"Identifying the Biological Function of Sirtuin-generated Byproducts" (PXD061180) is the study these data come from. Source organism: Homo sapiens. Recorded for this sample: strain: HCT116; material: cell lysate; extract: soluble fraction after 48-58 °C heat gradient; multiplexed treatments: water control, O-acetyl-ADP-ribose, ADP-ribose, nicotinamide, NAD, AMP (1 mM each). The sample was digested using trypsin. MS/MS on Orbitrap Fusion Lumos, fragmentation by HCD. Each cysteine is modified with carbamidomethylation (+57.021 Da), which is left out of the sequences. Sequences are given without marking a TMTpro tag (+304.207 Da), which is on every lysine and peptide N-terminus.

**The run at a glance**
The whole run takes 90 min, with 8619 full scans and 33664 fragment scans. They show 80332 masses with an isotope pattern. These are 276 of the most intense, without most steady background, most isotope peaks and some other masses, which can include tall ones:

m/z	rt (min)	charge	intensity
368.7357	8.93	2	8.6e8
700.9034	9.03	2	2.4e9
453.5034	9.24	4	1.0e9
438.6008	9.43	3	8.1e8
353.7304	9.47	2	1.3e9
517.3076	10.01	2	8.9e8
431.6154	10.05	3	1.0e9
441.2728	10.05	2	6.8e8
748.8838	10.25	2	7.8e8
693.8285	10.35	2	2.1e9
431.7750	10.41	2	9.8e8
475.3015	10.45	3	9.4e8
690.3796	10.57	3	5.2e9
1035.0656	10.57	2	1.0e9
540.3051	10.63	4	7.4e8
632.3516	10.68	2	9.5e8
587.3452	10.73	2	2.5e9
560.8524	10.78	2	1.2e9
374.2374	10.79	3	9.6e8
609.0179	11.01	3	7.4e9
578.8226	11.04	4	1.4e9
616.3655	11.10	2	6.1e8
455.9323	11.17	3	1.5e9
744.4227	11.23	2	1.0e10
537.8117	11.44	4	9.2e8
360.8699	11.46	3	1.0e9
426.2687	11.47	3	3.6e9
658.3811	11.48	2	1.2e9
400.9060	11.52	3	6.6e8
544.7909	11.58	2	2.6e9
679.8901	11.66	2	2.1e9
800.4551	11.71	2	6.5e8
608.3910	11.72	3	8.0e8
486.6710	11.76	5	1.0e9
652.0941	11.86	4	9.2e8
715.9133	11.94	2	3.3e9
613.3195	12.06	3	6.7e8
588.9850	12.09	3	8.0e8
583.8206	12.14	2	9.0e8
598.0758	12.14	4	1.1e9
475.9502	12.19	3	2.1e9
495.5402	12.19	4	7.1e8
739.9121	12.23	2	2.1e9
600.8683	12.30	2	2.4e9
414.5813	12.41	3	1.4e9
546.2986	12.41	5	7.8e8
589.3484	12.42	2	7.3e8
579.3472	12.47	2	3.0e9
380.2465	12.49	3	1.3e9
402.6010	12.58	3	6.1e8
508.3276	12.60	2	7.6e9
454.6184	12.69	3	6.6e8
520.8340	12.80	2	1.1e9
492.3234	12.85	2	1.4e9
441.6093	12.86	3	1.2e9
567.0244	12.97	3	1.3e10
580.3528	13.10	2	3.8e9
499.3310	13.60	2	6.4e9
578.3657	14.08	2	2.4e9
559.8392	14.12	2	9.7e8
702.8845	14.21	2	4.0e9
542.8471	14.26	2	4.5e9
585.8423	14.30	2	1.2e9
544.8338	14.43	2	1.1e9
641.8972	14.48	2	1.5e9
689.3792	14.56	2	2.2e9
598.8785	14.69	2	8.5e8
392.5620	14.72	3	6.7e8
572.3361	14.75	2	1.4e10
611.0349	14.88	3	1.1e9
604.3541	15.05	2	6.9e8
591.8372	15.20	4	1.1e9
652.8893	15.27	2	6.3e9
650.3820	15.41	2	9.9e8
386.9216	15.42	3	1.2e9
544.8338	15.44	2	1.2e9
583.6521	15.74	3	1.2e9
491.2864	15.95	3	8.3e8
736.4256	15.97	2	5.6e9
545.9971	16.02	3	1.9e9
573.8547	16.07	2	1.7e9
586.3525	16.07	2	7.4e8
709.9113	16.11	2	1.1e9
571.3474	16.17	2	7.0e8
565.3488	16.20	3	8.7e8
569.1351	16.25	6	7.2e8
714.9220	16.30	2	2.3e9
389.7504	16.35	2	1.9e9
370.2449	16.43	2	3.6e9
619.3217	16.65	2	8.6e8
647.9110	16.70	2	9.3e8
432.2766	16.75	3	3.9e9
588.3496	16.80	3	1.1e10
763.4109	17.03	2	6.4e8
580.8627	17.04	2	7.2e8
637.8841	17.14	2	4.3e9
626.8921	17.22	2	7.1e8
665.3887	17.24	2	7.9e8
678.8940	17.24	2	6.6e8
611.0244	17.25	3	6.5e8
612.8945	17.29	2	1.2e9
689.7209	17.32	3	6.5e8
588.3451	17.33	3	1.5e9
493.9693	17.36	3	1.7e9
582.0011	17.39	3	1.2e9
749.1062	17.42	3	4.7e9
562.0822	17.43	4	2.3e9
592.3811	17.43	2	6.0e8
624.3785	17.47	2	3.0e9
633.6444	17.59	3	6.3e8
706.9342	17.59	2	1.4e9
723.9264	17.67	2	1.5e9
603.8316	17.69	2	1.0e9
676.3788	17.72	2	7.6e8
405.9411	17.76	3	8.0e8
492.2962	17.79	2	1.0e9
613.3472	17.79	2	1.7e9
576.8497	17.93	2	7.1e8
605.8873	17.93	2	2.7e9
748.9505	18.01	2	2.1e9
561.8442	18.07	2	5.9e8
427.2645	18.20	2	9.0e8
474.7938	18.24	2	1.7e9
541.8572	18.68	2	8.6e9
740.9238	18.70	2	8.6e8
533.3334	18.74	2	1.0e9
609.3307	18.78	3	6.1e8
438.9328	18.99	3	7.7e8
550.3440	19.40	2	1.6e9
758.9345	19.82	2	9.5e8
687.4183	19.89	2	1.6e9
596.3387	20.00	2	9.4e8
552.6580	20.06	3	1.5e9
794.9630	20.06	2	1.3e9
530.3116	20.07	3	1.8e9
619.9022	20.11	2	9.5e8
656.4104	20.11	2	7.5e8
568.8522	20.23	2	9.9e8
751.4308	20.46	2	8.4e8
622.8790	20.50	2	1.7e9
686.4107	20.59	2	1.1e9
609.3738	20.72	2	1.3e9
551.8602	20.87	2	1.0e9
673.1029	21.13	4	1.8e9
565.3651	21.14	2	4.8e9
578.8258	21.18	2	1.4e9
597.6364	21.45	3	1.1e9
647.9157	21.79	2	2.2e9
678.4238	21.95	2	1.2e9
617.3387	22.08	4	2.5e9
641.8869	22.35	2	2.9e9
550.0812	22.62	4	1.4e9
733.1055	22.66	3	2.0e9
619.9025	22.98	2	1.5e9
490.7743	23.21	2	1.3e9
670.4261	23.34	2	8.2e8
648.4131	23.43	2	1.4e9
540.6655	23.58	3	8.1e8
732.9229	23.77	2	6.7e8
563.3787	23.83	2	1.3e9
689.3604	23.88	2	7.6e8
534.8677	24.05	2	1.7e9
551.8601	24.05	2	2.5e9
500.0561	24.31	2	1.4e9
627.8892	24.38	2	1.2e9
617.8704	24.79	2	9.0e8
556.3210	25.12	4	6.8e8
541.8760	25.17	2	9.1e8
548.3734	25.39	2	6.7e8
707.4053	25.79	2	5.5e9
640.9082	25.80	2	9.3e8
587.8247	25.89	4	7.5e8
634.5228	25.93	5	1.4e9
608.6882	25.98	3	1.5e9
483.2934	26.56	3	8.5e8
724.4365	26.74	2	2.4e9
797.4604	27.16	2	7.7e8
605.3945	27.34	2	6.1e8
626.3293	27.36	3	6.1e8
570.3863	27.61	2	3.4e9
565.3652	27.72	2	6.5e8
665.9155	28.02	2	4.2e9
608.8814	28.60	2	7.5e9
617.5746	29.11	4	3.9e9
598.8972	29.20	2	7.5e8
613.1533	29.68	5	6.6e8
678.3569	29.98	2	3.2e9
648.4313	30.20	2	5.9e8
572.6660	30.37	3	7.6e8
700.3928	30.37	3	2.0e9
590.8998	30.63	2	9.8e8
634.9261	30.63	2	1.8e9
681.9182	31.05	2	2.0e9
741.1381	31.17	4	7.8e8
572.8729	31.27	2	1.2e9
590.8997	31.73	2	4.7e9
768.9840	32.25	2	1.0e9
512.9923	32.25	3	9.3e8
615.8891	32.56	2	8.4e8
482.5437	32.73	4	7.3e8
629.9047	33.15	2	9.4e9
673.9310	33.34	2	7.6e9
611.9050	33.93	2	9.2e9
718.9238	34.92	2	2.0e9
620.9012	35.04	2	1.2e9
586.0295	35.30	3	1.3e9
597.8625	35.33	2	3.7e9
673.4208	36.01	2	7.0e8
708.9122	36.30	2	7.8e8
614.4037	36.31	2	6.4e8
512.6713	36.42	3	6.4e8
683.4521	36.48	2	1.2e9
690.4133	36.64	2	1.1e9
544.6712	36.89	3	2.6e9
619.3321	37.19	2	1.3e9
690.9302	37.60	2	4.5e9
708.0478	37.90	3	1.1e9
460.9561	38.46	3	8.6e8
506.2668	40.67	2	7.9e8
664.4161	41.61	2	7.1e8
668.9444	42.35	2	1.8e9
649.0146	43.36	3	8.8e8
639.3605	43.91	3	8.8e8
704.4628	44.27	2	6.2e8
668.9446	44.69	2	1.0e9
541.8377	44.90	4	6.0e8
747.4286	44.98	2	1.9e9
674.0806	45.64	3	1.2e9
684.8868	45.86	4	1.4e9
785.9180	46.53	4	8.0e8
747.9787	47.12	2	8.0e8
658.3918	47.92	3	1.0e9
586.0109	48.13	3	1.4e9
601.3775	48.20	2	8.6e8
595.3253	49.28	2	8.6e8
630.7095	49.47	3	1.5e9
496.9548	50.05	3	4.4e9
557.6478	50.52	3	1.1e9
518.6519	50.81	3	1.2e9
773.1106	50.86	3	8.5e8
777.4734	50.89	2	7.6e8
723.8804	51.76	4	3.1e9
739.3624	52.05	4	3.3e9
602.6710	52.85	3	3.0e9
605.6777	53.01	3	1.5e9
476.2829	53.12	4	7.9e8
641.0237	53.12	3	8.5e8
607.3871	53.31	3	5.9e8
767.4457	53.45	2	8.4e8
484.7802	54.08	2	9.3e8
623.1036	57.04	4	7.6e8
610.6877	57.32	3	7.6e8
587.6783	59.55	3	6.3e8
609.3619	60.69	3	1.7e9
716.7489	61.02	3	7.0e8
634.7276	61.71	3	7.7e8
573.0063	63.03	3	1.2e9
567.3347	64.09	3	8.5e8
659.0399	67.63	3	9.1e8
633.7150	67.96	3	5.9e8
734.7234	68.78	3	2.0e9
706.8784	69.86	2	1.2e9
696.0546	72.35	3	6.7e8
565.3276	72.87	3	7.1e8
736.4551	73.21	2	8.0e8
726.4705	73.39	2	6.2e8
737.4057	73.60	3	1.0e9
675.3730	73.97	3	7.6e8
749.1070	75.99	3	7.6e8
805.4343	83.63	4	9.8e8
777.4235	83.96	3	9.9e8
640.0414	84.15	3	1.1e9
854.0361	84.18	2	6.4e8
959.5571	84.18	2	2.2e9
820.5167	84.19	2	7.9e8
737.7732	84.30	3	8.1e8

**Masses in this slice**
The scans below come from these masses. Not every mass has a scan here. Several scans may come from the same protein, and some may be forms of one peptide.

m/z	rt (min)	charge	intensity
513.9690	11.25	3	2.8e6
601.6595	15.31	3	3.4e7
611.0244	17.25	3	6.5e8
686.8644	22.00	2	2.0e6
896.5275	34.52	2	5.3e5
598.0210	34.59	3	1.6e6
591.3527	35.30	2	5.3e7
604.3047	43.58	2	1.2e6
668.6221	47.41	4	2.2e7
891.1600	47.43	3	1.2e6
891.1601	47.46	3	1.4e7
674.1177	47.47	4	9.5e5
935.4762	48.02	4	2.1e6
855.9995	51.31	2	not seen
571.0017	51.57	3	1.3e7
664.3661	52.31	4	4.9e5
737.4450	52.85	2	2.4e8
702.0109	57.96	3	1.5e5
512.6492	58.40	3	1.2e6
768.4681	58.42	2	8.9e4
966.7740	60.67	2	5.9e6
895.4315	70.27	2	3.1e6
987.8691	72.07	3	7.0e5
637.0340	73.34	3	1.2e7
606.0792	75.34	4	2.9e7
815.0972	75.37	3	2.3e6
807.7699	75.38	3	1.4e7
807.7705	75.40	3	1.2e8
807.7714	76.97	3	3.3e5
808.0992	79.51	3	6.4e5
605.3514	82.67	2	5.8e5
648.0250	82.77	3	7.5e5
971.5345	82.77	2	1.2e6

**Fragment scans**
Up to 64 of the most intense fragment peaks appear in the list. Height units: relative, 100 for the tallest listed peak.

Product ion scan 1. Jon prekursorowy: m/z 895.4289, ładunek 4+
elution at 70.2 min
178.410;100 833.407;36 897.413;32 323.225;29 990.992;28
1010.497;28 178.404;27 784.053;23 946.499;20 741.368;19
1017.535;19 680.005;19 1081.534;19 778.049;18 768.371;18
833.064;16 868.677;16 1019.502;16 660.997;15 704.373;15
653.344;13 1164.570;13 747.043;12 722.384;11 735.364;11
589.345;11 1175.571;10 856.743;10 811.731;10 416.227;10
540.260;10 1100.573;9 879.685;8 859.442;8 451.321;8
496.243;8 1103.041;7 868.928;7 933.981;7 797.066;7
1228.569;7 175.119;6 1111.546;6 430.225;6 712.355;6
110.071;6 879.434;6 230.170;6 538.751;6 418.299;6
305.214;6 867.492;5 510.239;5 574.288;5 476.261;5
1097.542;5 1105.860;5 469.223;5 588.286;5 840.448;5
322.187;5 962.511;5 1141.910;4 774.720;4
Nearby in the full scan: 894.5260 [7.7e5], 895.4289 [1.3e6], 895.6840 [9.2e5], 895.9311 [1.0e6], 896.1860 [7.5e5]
Explained peaks: no ion series assigned
Sequences that fit: none found

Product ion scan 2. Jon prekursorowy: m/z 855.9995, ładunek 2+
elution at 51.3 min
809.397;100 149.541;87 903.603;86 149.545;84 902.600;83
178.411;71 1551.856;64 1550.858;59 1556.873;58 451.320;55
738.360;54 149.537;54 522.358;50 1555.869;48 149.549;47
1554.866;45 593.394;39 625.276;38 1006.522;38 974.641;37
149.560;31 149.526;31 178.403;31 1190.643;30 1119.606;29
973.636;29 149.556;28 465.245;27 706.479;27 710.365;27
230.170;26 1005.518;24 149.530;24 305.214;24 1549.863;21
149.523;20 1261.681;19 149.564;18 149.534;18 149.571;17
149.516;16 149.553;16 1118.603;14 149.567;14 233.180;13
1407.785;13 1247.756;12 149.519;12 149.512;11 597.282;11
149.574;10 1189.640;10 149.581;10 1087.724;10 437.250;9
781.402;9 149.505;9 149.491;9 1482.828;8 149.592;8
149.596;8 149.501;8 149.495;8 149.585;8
Explained peaks: [(451.320, "y1 +K"), (522.358, "y2 +A"), (593.394, "y3 +A"), (706.479, "y4 +L"), (902.600, "y6 +PV"), (973.636, "y7 +A"), (465.245, "b1 +C"), (625.276, "b2 +C"), (738.360, "b3 +I"), (809.397, "b4 +A"), (1005.518, "b6 +PV"), (1118.603, "b7 +L"), (1189.640, "b8 +A"), (437.250, "a1"), (597.282, "a2"), (710.365, "a3"), (781.402, "a4"), (305.214, "tag ion"), (903.603, "y6 isotope")]
Sequences that fit:
1. CCIAPVLAAK, 99%

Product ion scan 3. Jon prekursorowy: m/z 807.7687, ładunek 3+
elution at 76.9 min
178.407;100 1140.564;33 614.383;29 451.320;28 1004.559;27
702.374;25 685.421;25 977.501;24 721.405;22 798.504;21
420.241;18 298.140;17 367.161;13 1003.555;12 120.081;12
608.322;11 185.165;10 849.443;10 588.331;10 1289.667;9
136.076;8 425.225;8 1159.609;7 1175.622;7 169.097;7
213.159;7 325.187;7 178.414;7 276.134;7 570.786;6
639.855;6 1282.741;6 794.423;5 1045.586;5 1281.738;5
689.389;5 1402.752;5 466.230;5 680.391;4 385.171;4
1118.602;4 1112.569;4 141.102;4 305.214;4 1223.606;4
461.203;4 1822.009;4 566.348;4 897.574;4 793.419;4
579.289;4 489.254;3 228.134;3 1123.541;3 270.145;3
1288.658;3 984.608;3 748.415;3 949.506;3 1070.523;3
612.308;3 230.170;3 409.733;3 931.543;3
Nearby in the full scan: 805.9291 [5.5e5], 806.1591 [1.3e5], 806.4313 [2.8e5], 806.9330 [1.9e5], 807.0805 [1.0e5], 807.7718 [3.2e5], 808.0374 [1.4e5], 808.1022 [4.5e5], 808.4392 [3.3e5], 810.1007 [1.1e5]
Explained peaks: [(451.320, "y1 +K"), (614.383, "y2 +Y"), (685.421, "y3 +A"), (798.504, "y4 +L"), (897.574, "y5 +V"), (984.608, "y6 +S"), (1281.738, "y9 +PAE"), (420.241, "b1 +D"), (588.331, "b3 +PA"), (702.374, "b4 +N"), (849.443, "b5 +F"), (977.501, "b6 +Q"), (1140.564, "b7 +Y"), (1123.541, "b7-NH3"), (949.506, "a6"), (1112.569, "a7"), (298.140, "internal PAE"), (385.171, "internal PAES"), (461.203, "internal YPAE"), (120.081, "imm(F)"), (136.076, "imm(Y)"), (305.214, "tag ion"), (1282.741, "y9 isotope")]
Sequences that fit:
1. DPANFQYPAESVLAYK, 99%

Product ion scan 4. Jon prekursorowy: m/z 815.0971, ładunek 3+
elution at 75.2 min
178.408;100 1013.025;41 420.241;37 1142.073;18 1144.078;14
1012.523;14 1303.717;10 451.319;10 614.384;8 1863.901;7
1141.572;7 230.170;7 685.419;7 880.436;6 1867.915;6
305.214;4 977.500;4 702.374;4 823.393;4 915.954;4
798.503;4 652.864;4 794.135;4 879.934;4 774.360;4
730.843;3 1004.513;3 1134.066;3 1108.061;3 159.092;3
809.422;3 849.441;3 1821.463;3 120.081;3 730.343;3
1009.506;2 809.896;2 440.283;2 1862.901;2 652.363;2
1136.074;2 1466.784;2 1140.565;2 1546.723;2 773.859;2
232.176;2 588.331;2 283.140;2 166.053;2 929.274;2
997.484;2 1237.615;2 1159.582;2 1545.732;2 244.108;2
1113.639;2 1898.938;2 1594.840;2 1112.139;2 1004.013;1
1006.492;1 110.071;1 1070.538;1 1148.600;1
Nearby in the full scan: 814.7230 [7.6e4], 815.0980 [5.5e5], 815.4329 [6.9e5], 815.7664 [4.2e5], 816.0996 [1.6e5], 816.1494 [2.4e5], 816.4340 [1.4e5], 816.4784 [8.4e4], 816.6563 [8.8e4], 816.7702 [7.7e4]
Relative to scan 3, this peptide measures about 21.99 Da heavier. Recurring here: that scan's b4, b5, b6, b7, y1, y2, y3 and y4. Shifted by that mass: that scan's y9 to 1303.717.
Explained peaks: [(451.319, "y1 +K"), (614.384, "y2 +Y"), (685.419, "y3 +A"), (798.503, "y4 +L"), (1303.717, "y9"), (652.363, "y9²⁺"), (1466.784, "y10 +Y"), (1594.840, "y11 +Q"), (1012.523, "y15²⁺"), (420.241, "b1 +D"), (588.331, "b3 +PA"), (702.374, "b4 +N"), (849.441, "b5 +F"), (977.500, "b6 +Q"), (1140.565, "b7 +Y"), (1237.615, "b8 +P"), (1546.723, "b11 +AE(na)S"), (1004.013, "y15-NH3²⁺"), (809.422, "precursor-NH3³⁺"), (283.140, "internal PAN"), (120.081, "imm(F)"), (305.214, "tag ion"), (652.864, "y9²⁺ isotope"), (1004.513, "y15-NH3²⁺ isotope")]
Sequences that fit:
1. DPANFQYPAESVLAYK, carrying a sodium ion in place of a proton (+21.982 Da) at an undetermined site, 90%

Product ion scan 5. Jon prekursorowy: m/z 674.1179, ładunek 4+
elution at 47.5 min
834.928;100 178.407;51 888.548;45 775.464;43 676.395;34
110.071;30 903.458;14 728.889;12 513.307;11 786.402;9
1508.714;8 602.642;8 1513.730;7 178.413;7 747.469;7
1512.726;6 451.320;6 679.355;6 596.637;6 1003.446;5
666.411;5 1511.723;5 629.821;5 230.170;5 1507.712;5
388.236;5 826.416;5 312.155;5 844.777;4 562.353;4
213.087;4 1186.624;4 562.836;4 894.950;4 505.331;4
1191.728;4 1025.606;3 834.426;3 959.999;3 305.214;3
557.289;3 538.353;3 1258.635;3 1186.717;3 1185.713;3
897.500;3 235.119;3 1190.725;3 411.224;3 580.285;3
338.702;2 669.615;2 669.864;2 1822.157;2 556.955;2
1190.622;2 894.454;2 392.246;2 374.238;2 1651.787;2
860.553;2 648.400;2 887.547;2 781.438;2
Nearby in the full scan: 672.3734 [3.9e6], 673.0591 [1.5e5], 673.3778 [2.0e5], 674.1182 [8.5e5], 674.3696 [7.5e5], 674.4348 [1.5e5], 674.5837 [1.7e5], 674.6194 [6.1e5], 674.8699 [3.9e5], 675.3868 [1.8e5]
Explained peaks: [(451.320, "y1 +K"), (538.353, "y2 +S"), (666.411, "y3 +Q"), (580.285, "y8²⁺"), (1258.635, "y9 +V"), (629.821, "y9²⁺"), (679.355, "y10²⁺ +V"), (728.889, "y11²⁺ +V"), (786.402, "y12²⁺ +D"), (834.928, "y13²⁺ +P"), (903.458, "y14²⁺ +H"), (602.642, "y14³⁺"), (959.999, "y15²⁺ +I"), (392.246, "b1 +S"), (505.331, "b2 +L"), (562.353, "b3 +G"), (676.395, "b4 +N"), (775.464, "b5 +V"), (888.548, "b6 +I"), (1025.606, "b7 +H"), (513.307, "b7²⁺"), (648.400, "y3-H2O"), (826.416, "y13-NH3²⁺"), (894.454, "y14-H2O²⁺"), (894.950, "y14-NH3²⁺"), (747.469, "a5"), (860.553, "a6"), (669.615, "precursor-H2O⁴⁺"), (669.864, "precursor-NH3⁴⁺"), (213.087, "internal PD"), (235.119, "internal HP"), (312.155, "internal PDV"), (411.224, "internal PDVV"), (110.071, "imm(H)"), (305.214, "tag ion")]
Sequences that fit:
1. SLGNVIHPDVVVNGGQDQSK and a sodium ion in place of a proton (+21.982 Da), position not fixed by the fragments, 90%

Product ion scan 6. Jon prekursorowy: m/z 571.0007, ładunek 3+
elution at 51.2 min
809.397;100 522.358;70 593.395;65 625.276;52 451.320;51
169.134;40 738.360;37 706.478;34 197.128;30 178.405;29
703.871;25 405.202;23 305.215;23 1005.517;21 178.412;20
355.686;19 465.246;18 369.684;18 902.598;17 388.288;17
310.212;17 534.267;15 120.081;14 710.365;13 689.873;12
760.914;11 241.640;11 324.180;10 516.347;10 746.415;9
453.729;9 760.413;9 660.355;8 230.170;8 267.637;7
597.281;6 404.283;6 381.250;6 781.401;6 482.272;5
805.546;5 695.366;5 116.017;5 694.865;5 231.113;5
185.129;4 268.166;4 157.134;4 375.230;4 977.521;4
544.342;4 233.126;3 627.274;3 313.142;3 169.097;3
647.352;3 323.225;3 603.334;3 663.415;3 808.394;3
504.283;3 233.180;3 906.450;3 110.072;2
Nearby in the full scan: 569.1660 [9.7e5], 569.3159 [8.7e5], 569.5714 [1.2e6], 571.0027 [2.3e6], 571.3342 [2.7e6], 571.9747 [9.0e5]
The same neutral mass as scan 2, in a different charge state and at about the same time. Recurring here: scan 2's b3, b4, b6, y1, y2, y3, y4 and y6.
Explained peaks: [(451.320, "y1 +K"), (522.358, "y2 +A"), (593.395, "y3 +A"), (706.478, "y4 +L"), (805.546, "y5 +V"), (902.598, "y6 +P"), (465.246, "b1 +C"), (625.276, "b2 +C"), (738.360, "b3 +I"), (809.397, "b4 +A"), (906.450, "b5 +P"), (1005.517, "b6 +V"), (597.281, "a2"), (710.365, "a3"), (781.401, "a4"), (977.521, "a6"), (157.134, "internal IA-CO"), (169.097, "internal AP"), (169.134, "internal PV-CO"), (185.129, "internal IA"), (197.128, "internal PV"), (268.166, "internal APV"), (310.212, "internal PVL"), (381.250, "internal IAPV"), (305.215, "tag ion")]
Sequences that fit:
1. CCIAPVLAAK, 99%

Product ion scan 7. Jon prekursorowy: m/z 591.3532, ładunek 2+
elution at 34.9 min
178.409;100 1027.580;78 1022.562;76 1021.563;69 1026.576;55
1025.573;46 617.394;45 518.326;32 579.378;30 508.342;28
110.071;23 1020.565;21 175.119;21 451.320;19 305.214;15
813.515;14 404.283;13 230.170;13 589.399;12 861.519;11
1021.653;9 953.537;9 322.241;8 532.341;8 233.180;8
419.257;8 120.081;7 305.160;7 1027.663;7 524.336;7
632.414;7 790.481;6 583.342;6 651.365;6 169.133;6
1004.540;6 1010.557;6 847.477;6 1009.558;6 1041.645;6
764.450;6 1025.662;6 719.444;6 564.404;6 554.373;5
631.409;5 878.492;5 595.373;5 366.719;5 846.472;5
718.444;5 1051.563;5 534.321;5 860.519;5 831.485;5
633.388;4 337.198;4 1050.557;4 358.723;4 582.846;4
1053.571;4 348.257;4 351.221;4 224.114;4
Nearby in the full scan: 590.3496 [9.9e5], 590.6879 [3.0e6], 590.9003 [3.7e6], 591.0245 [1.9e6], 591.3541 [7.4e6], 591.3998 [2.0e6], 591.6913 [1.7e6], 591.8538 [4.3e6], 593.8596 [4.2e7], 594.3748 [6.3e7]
Explained peaks: no ion series assigned
Sequences that fit: none found

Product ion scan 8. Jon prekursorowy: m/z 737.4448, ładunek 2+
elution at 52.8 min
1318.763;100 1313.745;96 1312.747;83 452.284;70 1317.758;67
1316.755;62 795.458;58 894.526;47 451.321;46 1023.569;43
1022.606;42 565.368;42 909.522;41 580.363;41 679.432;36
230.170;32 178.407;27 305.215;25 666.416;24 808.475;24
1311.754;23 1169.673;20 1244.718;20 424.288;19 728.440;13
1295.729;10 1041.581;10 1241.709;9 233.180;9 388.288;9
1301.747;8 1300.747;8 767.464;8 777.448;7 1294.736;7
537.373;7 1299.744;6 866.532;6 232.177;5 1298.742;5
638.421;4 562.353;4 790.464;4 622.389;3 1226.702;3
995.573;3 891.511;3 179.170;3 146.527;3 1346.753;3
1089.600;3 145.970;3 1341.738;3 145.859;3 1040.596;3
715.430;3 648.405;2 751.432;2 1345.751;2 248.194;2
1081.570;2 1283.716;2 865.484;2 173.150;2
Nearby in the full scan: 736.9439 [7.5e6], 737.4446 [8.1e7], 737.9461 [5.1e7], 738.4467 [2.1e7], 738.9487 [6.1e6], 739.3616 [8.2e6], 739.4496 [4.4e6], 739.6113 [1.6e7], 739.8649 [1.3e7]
Explained peaks: [(451.321, "y1 +K"), (580.363, "y2 +E"), (679.432, "y3 +V"), (808.475, "y4 +E"), (909.522, "y5 +T"), (1022.606, "y6 +L"), (452.284, "b1 +F"), (565.368, "b2 +L"), (666.416, "b3 +T"), (795.458, "b4 +E"), (894.526, "b5 +V"), (1023.569, "b6 +E"), (562.353, "y2-H2O"), (790.464, "y4-H2O"), (891.511, "y5-H2O"), (648.405, "b3-H2O"), (777.448, "b4-H2O"), (424.288, "a1"), (537.373, "a2"), (638.421, "a3"), (767.464, "a4"), (866.532, "a5"), (995.573, "a6"), (728.440, "precursor-H2O²⁺"), (305.215, "tag ion")]
Sequences that fit:
1. FLTEVEK, 60%
2. FITEVEK, 40%

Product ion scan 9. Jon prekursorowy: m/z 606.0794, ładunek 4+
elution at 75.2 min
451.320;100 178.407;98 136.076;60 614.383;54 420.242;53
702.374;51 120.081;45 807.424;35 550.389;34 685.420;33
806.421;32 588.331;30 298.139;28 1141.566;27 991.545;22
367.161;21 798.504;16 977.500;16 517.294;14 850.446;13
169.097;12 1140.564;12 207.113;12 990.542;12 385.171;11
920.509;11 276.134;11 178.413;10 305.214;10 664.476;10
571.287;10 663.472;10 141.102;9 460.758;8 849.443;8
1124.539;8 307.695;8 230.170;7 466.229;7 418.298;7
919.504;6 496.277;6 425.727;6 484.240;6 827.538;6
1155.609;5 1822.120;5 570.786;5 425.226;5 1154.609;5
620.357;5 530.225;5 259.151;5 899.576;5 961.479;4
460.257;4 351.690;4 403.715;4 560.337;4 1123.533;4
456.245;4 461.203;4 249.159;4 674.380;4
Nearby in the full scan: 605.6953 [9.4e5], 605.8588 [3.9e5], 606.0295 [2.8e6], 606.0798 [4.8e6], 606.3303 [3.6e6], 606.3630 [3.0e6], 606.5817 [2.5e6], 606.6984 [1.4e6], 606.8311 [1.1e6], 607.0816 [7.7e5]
Same neutral mass as scan 3, in a different charge state, but 2 min earlier. The peaks in common include that scan's b4, b5, b6, b7, y1, y2, y3 and y4.
Explained peaks: [(451.320, "y1 +K"), (614.383, "y2 +Y"), (307.695, "y2²⁺"), (685.420, "y3 +A"), (798.504, "y4 +L"), (420.242, "b1 +D"), (517.294, "b2 +P"), (588.331, "b3 +A"), (702.374, "b4 +N"), (849.443, "b5 +F"), (977.500, "b6 +Q"), (1140.564, "b7 +Y"), (1123.533, "b7-NH3"), (560.337, "a3"), (674.380, "a4"), (141.102, "internal PA-CO"), (169.097, "internal PA"), (276.134, "internal FQ"), (298.139, "internal PAE"), (385.171, "internal PAES"), (461.203, "internal YPAE"), (484.240, "internal PAESV"), (120.081, "imm(F)"), (136.076, "imm(Y)"), (305.214, "tag ion")]
Sequences that fit:
1. DPANFQYPAESVLAYK, 99%
Another precursor seems to contribute: ISDEGIAYLVK [z=3] - y2 550.389, b3 620.357, y3 663.472, b5 806.421, b6 919.504, b7 990.542

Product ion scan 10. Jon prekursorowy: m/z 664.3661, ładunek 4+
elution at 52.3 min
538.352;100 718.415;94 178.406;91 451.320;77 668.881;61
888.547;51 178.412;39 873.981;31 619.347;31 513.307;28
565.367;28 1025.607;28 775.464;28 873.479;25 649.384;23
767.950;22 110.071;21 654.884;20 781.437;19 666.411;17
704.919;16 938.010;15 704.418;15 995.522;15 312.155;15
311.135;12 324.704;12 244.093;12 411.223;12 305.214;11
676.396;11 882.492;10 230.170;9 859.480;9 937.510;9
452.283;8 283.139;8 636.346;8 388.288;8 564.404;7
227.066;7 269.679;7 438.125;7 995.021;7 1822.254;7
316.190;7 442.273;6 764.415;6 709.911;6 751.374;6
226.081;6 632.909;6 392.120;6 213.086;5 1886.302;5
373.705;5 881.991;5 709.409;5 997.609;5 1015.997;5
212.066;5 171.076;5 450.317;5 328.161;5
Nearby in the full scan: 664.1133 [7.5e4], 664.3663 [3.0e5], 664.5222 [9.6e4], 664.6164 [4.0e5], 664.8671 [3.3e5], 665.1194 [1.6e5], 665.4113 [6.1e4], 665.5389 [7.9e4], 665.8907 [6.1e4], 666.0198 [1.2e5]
Against scan 5, this peptide measures about 39.01 Da lighter. Recurring here: that scan's b4, b5, b6, b7, b7²⁺, y1, y2 and y3.
Explained peaks: [(451.320, "y1 +K"), (538.352, "y2 +S"), (269.679, "y2²⁺"), (666.411, "y3 +Q"), (781.437, "y4 +D"), (676.396, "b4"), (775.464, "b5 +V"), (888.547, "b6 +I"), (1025.607, "b7 +H"), (513.307, "b7²⁺"), (619.347, "b9²⁺ +PD"), (668.881, "b10²⁺ +V"), (718.415, "b11²⁺ +V"), (767.950, "b12²⁺ +V"), (873.479, "b15²⁺ +N(-nh3)GG"), (937.510, "b16²⁺ +Q"), (995.021, "b17²⁺ +D"), (649.384, "y3-NH3"), (324.704, "y3-H2O²⁺"), (764.415, "y4-NH3"), (709.409, "b11-H2O²⁺"), (997.609, "a7"), (212.066, "internal N(-nh3)GG"), (213.086, "internal PD"), (244.093, "internal QD"), (311.135, "internal VN(-nh3)GG"), (312.155, "internal PDV"), (411.223, "internal PDVV"), (110.071, "imm(H)"), (305.214, "tag ion"), (709.911, "b11-H2O²⁺ isotope"), (873.981, "b15²⁺ isotope"), (938.010, "b16²⁺ isotope"), (995.522, "b17²⁺ isotope")]
Sequences that fit:
1. SLGNVIHPDVVVN(-nh3)GGQDQSK, 50%
2. SLGNVIHPDVVVNGGQ(-nh3)DQSK, 20%

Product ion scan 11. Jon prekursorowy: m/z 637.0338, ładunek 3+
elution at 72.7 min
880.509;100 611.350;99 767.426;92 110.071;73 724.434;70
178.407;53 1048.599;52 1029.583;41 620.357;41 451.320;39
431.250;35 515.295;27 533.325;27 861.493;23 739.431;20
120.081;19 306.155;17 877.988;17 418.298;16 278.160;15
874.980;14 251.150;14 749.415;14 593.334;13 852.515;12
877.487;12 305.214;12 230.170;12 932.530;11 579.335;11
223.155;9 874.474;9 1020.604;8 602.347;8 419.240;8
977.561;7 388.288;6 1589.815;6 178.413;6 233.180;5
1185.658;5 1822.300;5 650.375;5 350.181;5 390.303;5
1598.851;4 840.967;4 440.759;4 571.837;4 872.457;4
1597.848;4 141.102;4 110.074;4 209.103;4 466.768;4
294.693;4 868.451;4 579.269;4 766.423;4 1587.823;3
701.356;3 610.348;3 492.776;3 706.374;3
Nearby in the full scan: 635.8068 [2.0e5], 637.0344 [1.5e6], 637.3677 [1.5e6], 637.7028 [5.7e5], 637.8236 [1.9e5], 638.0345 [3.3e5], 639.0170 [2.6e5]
Explained peaks: [(451.320, "y1 +K"), (611.350, "y2 +C"), (724.434, "y3 +L"), (861.493, "y4 +H"), (431.250, "y4²⁺"), (932.530, "y5 +A"), (466.768, "y5²⁺"), (1029.583, "y6 +P"), (515.295, "y6²⁺"), (571.837, "y7²⁺ +L"), (418.298, "b1 +L"), (533.325, "b2 +D"), (620.357, "b3 +S"), (767.426, "b4 +F"), (880.509, "b5 +L"), (977.561, "b6 +P"), (1048.599, "b7 +A"), (1185.658, "b8 +H"), (593.334, "b8²⁺"), (602.347, "b3-H2O"), (749.415, "b4-H2O"), (390.303, "a1"), (739.431, "a4"), (852.515, "a5"), (1020.604, "a7"), (209.103, "internal AH"), (223.155, "internal HL-CO"), (251.150, "internal HL"), (306.155, "internal PAH"), (419.240, "internal LPAH"), (579.269, "internal PAHLC"), (110.071, "imm(H)"), (120.081, "imm(F)"), (305.214, "tag ion")]
Sequences that fit:
1. LDSFLPAHLCK, 99%

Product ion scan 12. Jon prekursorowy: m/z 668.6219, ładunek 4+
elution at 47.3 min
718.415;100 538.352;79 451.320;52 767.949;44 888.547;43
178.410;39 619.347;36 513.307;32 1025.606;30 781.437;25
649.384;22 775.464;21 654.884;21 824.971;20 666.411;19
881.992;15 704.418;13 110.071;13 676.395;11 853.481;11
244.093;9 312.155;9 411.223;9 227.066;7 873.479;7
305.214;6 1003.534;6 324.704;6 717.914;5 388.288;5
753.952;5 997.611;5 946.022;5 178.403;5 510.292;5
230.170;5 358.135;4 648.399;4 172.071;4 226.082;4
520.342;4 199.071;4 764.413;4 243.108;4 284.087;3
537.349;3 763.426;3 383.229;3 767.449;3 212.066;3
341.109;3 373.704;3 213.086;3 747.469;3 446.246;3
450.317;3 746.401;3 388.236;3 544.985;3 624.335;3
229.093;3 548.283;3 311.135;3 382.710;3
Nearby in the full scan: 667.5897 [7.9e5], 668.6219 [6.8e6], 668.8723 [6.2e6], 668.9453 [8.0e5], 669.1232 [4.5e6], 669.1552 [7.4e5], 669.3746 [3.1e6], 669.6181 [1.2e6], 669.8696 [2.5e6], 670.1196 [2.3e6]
Against scan 5, the neutral mass is about 21.98 Da lighter. Shared peaks include that scan's b4, b5, b6, b7, b7²⁺, y1, y2 and y3.
Explained peaks: [(451.320, "y1 +K"), (538.352, "y2 +S"), (666.411, "y3 +Q"), (781.437, "y4 +D"), (676.395, "b4"), (775.464, "b5 +V"), (888.547, "b6 +I"), (1025.606, "b7 +H"), (513.307, "b7²⁺"), (619.347, "b9²⁺ +PD"), (718.415, "b11²⁺ +VV"), (767.949, "b12²⁺ +V"), (824.971, "b13²⁺ +N"), (853.481, "b14²⁺ +G"), (881.992, "b15²⁺ +G"), (946.022, "b16²⁺ +Q"), (1003.534, "b17²⁺ +D"), (520.342, "y2-H2O"), (648.399, "y3-H2O"), (649.384, "y3-NH3"), (324.704, "y3-H2O²⁺"), (763.426, "y4-H2O"), (764.413, "y4-NH3"), (382.710, "y4-NH3²⁺"), (446.246, "y5-H2O²⁺"), (873.479, "b15-NH3²⁺"), (747.469, "a5"), (997.611, "a7"), (172.071, "internal GN"), (213.086, "internal PD"), (229.093, "internal NGG"), (243.108, "internal GGQ"), (244.093, "internal QD"), (312.155, "internal PDV"), (358.135, "internal GGQD"), (411.223, "internal PDVV"), (510.292, "internal PDVVV"), (624.335, "internal PDVVVN"), (110.071, "imm(H)"), (305.214, "tag ion")]
Sequences that fit:
1. SLGNVIHPDVVVNGGQDQSK, 99%

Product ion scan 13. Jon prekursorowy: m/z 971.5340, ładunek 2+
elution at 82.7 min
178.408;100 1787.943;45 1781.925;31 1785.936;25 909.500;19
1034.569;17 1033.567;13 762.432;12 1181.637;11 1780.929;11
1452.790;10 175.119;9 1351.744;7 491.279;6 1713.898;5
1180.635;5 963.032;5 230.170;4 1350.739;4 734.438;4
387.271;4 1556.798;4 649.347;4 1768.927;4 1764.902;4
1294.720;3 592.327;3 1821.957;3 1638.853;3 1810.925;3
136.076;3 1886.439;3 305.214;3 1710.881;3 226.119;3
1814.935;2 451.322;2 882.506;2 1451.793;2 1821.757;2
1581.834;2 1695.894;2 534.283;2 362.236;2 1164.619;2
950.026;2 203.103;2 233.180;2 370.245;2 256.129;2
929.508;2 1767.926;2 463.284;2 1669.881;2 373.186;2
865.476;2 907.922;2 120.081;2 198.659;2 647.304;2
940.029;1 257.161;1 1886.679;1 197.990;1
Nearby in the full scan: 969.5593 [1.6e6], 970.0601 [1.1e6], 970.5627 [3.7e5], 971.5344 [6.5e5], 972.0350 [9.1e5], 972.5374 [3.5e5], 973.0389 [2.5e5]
Explained peaks: [(175.119, "y1 +R"), (387.271, "y3 +IV"), (865.476, "y7"), (1033.567, "y9 +PA"), (1180.635, "y10 +F"), (1350.739, "y12 +GL"), (1451.793, "y13 +T"), (362.236, "b1 +G"), (491.279, "b2 +E"), (592.327, "b3 +T"), (649.347, "b4 +G"), (762.432, "b5 +L"), (909.500, "b6 +F"), (1164.619, "b9 +PAS"), (257.161, "y2-NH3"), (370.245, "y3-NH3"), (463.284, "a2"), (734.438, "a5"), (256.129, "internal PAS"), (647.304, "internal PASYVE"), (120.081, "imm(F)"), (136.076, "imm(Y)"), (305.214, "tag ion"), (1351.744, "y12 isotope")]
Sequences that fit:
1. GETGLFPASYVEIVR, 99%

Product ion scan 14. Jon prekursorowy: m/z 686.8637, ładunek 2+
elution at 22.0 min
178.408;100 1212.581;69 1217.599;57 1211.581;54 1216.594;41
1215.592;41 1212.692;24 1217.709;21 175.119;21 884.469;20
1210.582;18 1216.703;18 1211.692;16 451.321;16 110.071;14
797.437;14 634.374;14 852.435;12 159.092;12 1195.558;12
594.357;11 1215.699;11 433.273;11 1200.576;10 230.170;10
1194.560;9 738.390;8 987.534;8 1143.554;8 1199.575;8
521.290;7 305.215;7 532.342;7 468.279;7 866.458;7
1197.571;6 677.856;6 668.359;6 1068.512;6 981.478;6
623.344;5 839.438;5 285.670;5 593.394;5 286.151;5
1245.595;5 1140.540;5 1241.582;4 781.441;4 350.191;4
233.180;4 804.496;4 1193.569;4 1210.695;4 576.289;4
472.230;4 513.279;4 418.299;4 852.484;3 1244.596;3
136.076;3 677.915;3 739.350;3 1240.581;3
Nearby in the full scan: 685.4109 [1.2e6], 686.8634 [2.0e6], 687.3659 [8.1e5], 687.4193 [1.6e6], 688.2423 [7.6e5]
Explained peaks: [(175.119, "y1 +R"), (576.289, "y4 +SWQ"), (739.350, "y5 +Y"), (852.435, "y6 +L"), (981.478, "y7 +E"), (521.290, "b2 +SE"), (634.374, "b3 +L"), (797.437, "b4 +Y"), (884.469, "b5 +S"), (286.151, "y2-NH3"), (472.230, "y3-NH3"), (866.458, "b5-H2O"), (677.856, "precursor-H2O²⁺"), (136.076, "imm(Y)"), (159.092, "imm(W)"), (305.215, "tag ion")]
Sequences that fit:
1. SELYSWQR, 99%

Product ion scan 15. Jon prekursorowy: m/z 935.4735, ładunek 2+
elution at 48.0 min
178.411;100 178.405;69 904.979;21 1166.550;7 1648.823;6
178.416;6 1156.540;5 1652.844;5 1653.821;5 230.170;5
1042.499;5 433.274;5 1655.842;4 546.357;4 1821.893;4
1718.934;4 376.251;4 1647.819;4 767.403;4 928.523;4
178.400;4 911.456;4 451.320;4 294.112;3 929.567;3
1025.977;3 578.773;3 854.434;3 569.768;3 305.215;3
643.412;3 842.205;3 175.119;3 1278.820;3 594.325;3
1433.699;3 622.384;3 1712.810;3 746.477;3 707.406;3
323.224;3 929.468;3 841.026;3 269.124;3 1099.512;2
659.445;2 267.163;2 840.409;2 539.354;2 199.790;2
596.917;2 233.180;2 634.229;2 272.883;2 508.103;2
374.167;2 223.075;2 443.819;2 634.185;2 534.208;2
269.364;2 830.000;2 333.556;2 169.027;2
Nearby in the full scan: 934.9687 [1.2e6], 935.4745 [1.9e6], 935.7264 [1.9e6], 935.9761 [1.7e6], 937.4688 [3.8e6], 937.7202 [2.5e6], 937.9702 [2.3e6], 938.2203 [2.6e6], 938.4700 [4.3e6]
Explained peaks: no ion series assigned
Sequences that fit: none found

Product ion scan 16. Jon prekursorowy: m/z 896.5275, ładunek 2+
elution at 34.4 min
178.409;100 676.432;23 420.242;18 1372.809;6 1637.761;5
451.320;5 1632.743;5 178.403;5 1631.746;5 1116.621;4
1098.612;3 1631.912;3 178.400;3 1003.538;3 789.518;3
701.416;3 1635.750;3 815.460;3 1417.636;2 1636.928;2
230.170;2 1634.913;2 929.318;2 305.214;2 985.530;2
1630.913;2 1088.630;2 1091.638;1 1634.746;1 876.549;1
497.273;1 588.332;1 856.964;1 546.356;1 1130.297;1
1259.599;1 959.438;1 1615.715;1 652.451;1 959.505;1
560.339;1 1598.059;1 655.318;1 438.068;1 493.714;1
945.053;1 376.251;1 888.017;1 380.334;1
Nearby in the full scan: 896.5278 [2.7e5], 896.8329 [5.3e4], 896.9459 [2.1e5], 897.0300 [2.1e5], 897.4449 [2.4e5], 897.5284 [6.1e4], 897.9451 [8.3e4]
Explained peaks: [(451.320, "y1 +K"), (676.432, "y3 +PQ"), (789.518, "y4 +L"), (876.549, "y5 +S"), (1091.638, "y7 +NT"), (1372.809, "y10 +PAL"), (420.242, "b1 +D"), (588.332, "b3 +PA"), (701.416, "b4 +L"), (815.460, "b5 +N"), (1003.538, "b7 +TS"), (1116.621, "b8 +L"), (985.530, "b7-H2O"), (1098.612, "b8-H2O"), (560.339, "a3"), (1088.630, "a8"), (888.017, "precursor-NH3²⁺"), (497.273, "internal PALNT"), (305.214, "tag ion")]
Sequences that fit:
1. DPALNTSLPQK, 99%

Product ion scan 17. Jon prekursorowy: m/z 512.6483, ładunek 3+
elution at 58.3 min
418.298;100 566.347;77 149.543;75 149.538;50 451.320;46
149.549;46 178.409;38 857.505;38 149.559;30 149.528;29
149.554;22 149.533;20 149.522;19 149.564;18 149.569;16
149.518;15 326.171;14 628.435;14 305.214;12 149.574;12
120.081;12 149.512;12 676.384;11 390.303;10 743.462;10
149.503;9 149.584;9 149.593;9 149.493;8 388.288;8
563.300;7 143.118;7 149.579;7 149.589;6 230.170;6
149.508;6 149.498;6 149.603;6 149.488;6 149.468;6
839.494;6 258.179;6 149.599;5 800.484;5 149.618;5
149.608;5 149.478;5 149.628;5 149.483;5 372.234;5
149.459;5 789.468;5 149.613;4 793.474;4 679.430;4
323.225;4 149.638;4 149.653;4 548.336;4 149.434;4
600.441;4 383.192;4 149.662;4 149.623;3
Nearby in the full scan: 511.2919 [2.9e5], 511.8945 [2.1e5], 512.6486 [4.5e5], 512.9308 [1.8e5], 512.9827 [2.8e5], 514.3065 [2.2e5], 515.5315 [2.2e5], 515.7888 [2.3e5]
Explained peaks: [(451.320, "y1 +K"), (566.347, "y2 +D"), (679.430, "y3 +L"), (793.474, "y5 +GG"), (418.298, "b1 +L"), (628.435, "b3 +PL"), (743.462, "b4 +D"), (800.484, "b5 +G"), (857.505, "b6 +G"), (548.336, "y2-H2O"), (839.494, "b6-H2O"), (390.303, "a1"), (600.441, "a3"), (326.171, "internal PLD"), (383.192, "internal PLDG"), (305.214, "tag ion")]
Sequences that fit:
1. LPLDGGLDK, 99%

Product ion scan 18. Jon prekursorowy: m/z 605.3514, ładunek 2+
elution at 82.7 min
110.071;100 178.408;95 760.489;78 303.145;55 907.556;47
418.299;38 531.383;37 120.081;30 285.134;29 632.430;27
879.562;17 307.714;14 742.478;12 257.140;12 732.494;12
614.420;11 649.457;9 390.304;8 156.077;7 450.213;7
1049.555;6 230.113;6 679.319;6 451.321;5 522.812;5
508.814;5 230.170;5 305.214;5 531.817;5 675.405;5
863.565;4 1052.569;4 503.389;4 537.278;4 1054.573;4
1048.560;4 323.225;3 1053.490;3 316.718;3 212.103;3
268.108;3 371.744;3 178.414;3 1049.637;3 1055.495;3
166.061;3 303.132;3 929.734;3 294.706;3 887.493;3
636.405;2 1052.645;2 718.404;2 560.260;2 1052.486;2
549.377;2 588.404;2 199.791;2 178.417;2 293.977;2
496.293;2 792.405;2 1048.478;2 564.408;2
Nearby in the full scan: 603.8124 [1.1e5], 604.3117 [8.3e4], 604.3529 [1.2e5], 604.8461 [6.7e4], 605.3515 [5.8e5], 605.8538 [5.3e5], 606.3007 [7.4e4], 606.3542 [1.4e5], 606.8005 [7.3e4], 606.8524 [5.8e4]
Explained peaks: [(303.145, "y2 +HF"), (450.213, "y3 +F"), (679.319, "y5 +TQ"), (792.405, "y6 +I"), (418.299, "b1 +L"), (531.383, "b2 +I"), (632.430, "b3 +T"), (760.489, "b4 +Q"), (907.556, "b5 +F"), (522.812, "b6²⁺ +H"), (285.134, "y2-H2O"), (560.260, "y4-H2O"), (614.420, "b3-H2O"), (742.478, "b4-H2O"), (390.304, "a1"), (503.389, "a2"), (732.494, "a4"), (879.562, "a5"), (212.103, "internal TQ-H2O"), (230.113, "internal TQ"), (110.071, "imm(H)"), (120.081, "imm(F)"), (305.214, "tag ion")]
Sequences that fit:
1. LITQFHF, 98%

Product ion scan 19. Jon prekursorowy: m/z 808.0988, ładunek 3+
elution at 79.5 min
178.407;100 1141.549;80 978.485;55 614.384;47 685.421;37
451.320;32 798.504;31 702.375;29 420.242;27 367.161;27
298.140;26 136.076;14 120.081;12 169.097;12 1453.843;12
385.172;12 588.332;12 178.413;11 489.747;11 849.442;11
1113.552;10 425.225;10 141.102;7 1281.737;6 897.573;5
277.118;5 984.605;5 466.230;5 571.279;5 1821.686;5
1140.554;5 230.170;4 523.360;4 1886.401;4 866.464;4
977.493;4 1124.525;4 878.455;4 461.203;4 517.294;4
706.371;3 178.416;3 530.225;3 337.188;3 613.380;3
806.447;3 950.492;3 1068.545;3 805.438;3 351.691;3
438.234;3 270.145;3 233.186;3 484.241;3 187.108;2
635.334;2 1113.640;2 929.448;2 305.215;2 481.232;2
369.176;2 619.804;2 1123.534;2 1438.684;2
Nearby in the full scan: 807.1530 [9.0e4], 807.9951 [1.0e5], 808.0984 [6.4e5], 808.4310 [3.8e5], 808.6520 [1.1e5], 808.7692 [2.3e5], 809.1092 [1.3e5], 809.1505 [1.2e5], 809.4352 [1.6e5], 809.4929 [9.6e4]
Relative to scan 9, this peptide measures about 0.99 Da heavier. Shared peaks include that scan's b2, b3, b4, b5, y1, y2, y3 and y4. Shifted by that mass: scan 9's b6 to 978.485, b7 to 1141.549.
Explained peaks: [(451.320, "y1 +K"), (614.384, "y2 +Y"), (685.421, "y3 +A"), (798.504, "y4 +L"), (897.573, "y5 +V"), (984.605, "y6 +S"), (1113.640, "y7 +E"), (1281.737, "y9 +PA"), (420.242, "b1 +D"), (517.294, "b2 +P"), (588.332, "b3 +A"), (702.375, "b4 +N"), (849.442, "b5 +F"), (978.485, "b6 +Q(deam)"), (1141.549, "b7 +Y"), (1438.684, "b10 +PAE"), (1123.534, "b7-H2O"), (1124.525, "b7-NH3"), (950.492, "a6"), (1113.552, "a7"), (141.102, "internal PA-CO"), (169.097, "internal PA"), (187.108, "internal SV"), (277.118, "internal FQ(deam)"), (298.140, "internal PAE"), (385.172, "internal PAES"), (461.203, "internal Q(deam)YPA"), (484.241, "internal PAESV"), (120.081, "imm(F)"), (136.076, "imm(Y)"), (305.215, "tag ion")]
Sequences that fit:
1. DPANFQ(deam)YPAESVLAYK, 99%

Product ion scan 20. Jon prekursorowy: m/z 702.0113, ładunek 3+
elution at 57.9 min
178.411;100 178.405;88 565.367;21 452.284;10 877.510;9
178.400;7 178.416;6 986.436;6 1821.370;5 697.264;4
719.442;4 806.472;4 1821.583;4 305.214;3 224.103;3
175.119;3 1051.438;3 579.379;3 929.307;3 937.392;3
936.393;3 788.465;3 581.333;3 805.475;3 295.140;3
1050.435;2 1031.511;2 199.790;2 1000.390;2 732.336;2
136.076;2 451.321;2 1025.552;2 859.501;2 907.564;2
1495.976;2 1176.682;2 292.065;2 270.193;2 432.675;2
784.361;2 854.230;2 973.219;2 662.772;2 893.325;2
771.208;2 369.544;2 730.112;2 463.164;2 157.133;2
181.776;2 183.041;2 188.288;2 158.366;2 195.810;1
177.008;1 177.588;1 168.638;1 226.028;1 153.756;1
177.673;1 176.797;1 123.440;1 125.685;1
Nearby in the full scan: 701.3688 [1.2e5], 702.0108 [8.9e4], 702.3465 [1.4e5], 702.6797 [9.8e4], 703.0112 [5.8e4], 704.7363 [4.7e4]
Explained peaks: [(175.119, "y1 +R"), (697.264, "y5"), (1000.390, "y8 +GM(ox)V"), (452.284, "b1 +F"), (565.367, "b2 +I"), (719.442, "b4 +PG"), (806.472, "b5 +S"), (877.510, "b6 +A"), (732.336, "y6-CH4SO"), (936.393, "y8-CH4SO"), (1050.435, "y9-CH4SO"), (788.465, "b5-H2O"), (859.501, "b6-H2O"), (305.214, "tag ion"), (937.392, "y8-CH4SO isotope")]
Sequences that fit:
1. FIPGSALNGM(ox)VEMM(ox)DR, 60%
2. FIPGSALNGM(ox)VEM(ox)MDR, 35%

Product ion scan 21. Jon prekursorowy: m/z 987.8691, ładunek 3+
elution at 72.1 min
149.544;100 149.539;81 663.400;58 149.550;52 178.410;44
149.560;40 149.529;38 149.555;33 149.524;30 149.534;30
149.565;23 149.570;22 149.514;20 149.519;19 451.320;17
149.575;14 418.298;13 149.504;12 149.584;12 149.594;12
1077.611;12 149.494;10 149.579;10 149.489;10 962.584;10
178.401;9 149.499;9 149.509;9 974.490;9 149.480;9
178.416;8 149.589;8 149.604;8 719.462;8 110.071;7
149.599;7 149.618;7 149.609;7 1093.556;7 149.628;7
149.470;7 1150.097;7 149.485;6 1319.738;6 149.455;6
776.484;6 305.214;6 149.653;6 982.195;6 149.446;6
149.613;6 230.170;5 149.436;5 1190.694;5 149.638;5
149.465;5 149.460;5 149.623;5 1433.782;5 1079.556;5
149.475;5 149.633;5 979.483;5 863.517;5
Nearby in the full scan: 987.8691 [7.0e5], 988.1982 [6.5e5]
Explained peaks: [(451.320, "y1 +K"), (663.400, "y3 +PD"), (776.484, "y4 +I"), (418.298, "b1 +I"), (719.462, "b4 +STL"), (863.517, "b6 +SG"), (962.584, "b7 +V"), (1077.611, "b8 +D"), (1190.694, "b9 +L"), (1319.738, "b10 +E"), (1433.782, "b11 +N"), (1093.556, "b18²⁺"), (1150.097, "b19²⁺ +I"), (979.483, "b16-H2O²⁺"), (982.195, "precursor-NH3³⁺"), (110.071, "imm(H)"), (305.214, "tag ion")]
Sequences that fit:
1. ISTLSGVDLENGTCSHPLIPDK, 99%

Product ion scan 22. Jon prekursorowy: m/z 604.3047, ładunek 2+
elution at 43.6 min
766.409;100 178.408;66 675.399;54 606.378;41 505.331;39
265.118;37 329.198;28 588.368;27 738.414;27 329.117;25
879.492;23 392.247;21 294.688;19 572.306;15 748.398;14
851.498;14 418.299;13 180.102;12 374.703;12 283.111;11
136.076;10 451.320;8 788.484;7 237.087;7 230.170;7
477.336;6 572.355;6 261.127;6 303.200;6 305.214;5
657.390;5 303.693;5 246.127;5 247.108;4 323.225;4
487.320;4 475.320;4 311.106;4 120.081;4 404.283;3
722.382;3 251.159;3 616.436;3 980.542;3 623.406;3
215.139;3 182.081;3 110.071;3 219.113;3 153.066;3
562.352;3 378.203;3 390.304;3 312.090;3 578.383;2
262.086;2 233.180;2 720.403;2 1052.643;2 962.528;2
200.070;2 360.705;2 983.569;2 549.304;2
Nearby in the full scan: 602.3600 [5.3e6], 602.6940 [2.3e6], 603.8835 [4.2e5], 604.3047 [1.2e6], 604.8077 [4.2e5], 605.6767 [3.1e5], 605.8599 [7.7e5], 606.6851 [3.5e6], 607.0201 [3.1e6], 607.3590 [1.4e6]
Explained peaks: [(182.081, "y1 +Y"), (329.117, "y2 +M(ox)"), (392.247, "b1 +S"), (505.331, "b2 +L"), (606.378, "b3 +T"), (766.409, "b4 +C"), (879.492, "b5 +I"), (265.118, "y2-CH4SO"), (311.106, "y2-H2O"), (378.203, "y3-CH4SO"), (487.320, "b2-H2O"), (588.368, "b3-H2O"), (748.398, "b4-H2O"), (962.528, "b6-CH4SO"), (477.336, "a2"), (578.383, "a3"), (738.414, "a4"), (851.498, "a5"), (572.306, "precursor-CH4SO²⁺"), (215.139, "internal LT"), (261.127, "internal IM(ox)"), (262.086, "internal TC"), (136.076, "imm(Y)"), (305.214, "tag ion")]
Sequences that fit:
1. SLTCIM(ox)Y, 99%

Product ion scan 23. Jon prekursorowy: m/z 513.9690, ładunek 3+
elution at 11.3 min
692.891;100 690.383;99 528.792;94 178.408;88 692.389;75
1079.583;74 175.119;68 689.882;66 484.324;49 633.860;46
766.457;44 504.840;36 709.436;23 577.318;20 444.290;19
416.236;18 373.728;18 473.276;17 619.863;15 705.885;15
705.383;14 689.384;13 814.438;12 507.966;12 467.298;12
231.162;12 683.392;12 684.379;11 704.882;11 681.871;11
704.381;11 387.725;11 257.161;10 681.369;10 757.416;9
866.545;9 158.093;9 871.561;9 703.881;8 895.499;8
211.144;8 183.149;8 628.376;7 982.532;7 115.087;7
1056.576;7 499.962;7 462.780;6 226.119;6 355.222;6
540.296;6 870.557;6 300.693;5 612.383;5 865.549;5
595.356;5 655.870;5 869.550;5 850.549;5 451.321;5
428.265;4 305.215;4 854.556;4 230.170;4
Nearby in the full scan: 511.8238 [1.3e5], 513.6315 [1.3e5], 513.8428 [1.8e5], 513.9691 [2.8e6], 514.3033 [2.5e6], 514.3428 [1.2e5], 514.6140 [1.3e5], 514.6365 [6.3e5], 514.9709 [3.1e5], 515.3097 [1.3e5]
Explained peaks: [(175.119, "y1 +R"), (484.324, "y4 +PLV"), (612.383, "y5 +Q"), (709.436, "y6 +P"), (355.222, "y6²⁺"), (766.457, "y7 +G"), (895.499, "y8 +E"), (982.532, "y9 +S"), (1079.583, "y10 +P"), (540.296, "y10²⁺"), (231.162, "b1²⁺ +R"), (387.725, "b4²⁺ +PSE"), (416.236, "b5²⁺ +G"), (1056.576, "b7 +PQ"), (528.792, "b7²⁺"), (577.318, "b8²⁺ +P"), (633.860, "b9²⁺ +L"), (683.392, "b10²⁺ +V"), (158.093, "y1-NH3"), (257.161, "y2-NH3"), (467.298, "y4-NH3"), (595.356, "y5-NH3"), (628.376, "b3-NH3"), (757.416, "b4-NH3"), (814.438, "b5-NH3"), (507.966, "precursor-H2O³⁺"), (183.149, "internal PL-CO"), (211.144, "internal PL"), (226.119, "internal PQ"), (305.215, "tag ion")]
Sequences that fit:
1. RPSEGPQPLVR, 99%

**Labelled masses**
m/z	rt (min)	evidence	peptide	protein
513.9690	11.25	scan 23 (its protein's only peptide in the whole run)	RPSEGPQPLVR	CAMSAP1 (rests on one peptide)
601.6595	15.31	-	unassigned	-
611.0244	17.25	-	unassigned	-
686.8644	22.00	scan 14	SELYSWQR	IARS2
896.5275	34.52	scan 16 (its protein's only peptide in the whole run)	DPALNTSLPQK	RAPGEF6 (rests on one peptide)
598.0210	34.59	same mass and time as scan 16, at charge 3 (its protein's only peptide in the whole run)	DPALNTSLPQK	RAPGEF6 (rests on one peptide)
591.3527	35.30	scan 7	unassigned	-
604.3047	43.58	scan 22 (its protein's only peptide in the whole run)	SLTCIM(ox)Y	PDE4A (rests on one peptide)
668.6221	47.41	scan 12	SLGNVIHPDVVVNGGQDQSK	IARS2
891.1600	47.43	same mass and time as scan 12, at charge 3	SLGNVIHPDVVVNGGQDQSK	IARS2
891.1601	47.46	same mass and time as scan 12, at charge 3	SLGNVIHPDVVVNGGQDQSK	IARS2
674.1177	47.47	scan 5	SLGNVIHPDVVVNGGQDQSK plus a sodium ion in place of a proton (+21.982 Da), site not determined	IARS2
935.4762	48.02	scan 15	unassigned	-
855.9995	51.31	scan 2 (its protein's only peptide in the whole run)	CCIAPVLAAK	GATD3 (rests on one peptide)
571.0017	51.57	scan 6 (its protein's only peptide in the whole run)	CCIAPVLAAK	GATD3 (rests on one peptide)
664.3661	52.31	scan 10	SLGNVIHPDVVVN(-nh3)GGQDQSK (uncertain)	IARS2, if the peptide is right
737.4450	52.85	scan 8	FLTEVEK (I or L uncertain)	MINPP1 (or a close relative)
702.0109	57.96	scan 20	FIPGSALNGM(ox)VEMM(ox)DR (site uncertain)	IARS2
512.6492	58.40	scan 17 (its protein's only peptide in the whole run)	LPLDGGLDK	PARP14 (rests on one peptide)
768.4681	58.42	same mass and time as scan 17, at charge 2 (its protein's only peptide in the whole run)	LPLDGGLDK	PARP14 (rests on one peptide)
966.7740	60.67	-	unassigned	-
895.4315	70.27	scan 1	unassigned	-
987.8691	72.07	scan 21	ISTLSGVDLENGTCSHPLIPDK	IARS2
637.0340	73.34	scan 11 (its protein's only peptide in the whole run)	LDSFLPAHLCK	FRMD8 (or a close relative) (rests on one peptide)
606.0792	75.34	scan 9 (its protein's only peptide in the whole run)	DPANFQYPAESVLAYK	NQO1 (rests on one peptide)
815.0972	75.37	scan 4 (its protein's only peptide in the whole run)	DPANFQYPAESVLAYK, carrying a sodium ion in place of a proton (+21.982 Da) at an undetermined site	NQO1 (rests on one peptide)
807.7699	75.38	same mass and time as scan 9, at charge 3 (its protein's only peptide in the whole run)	DPANFQYPAESVLAYK	NQO1 (rests on one peptide)
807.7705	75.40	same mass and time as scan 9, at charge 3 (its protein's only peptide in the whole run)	DPANFQYPAESVLAYK	NQO1 (rests on one peptide)
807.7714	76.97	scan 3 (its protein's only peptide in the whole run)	DPANFQYPAESVLAYK	NQO1 (rests on one peptide)
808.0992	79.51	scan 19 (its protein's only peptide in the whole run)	DPANFQ(deam)YPAESVLAYK	NQO1 (rests on one peptide)
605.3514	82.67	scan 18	LITQFHF	PTPRA
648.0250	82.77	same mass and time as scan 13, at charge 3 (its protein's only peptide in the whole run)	GETGLFPASYVEIVR	SNX33 (rests on one peptide)
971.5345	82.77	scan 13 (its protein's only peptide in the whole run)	GETGLFPASYVEIVR	SNX33 (rests on one peptide)

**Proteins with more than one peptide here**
- Scans 5, 12, 14, 20 and 21: 4 peptides of Isoleucine--tRNA ligase, mitochondrial (IARS2, Q9NSE4). These scans cover residues 94-101, 351-372, 501-516 and 668-687 of its 1012 residues. Scan 10 may belong here too.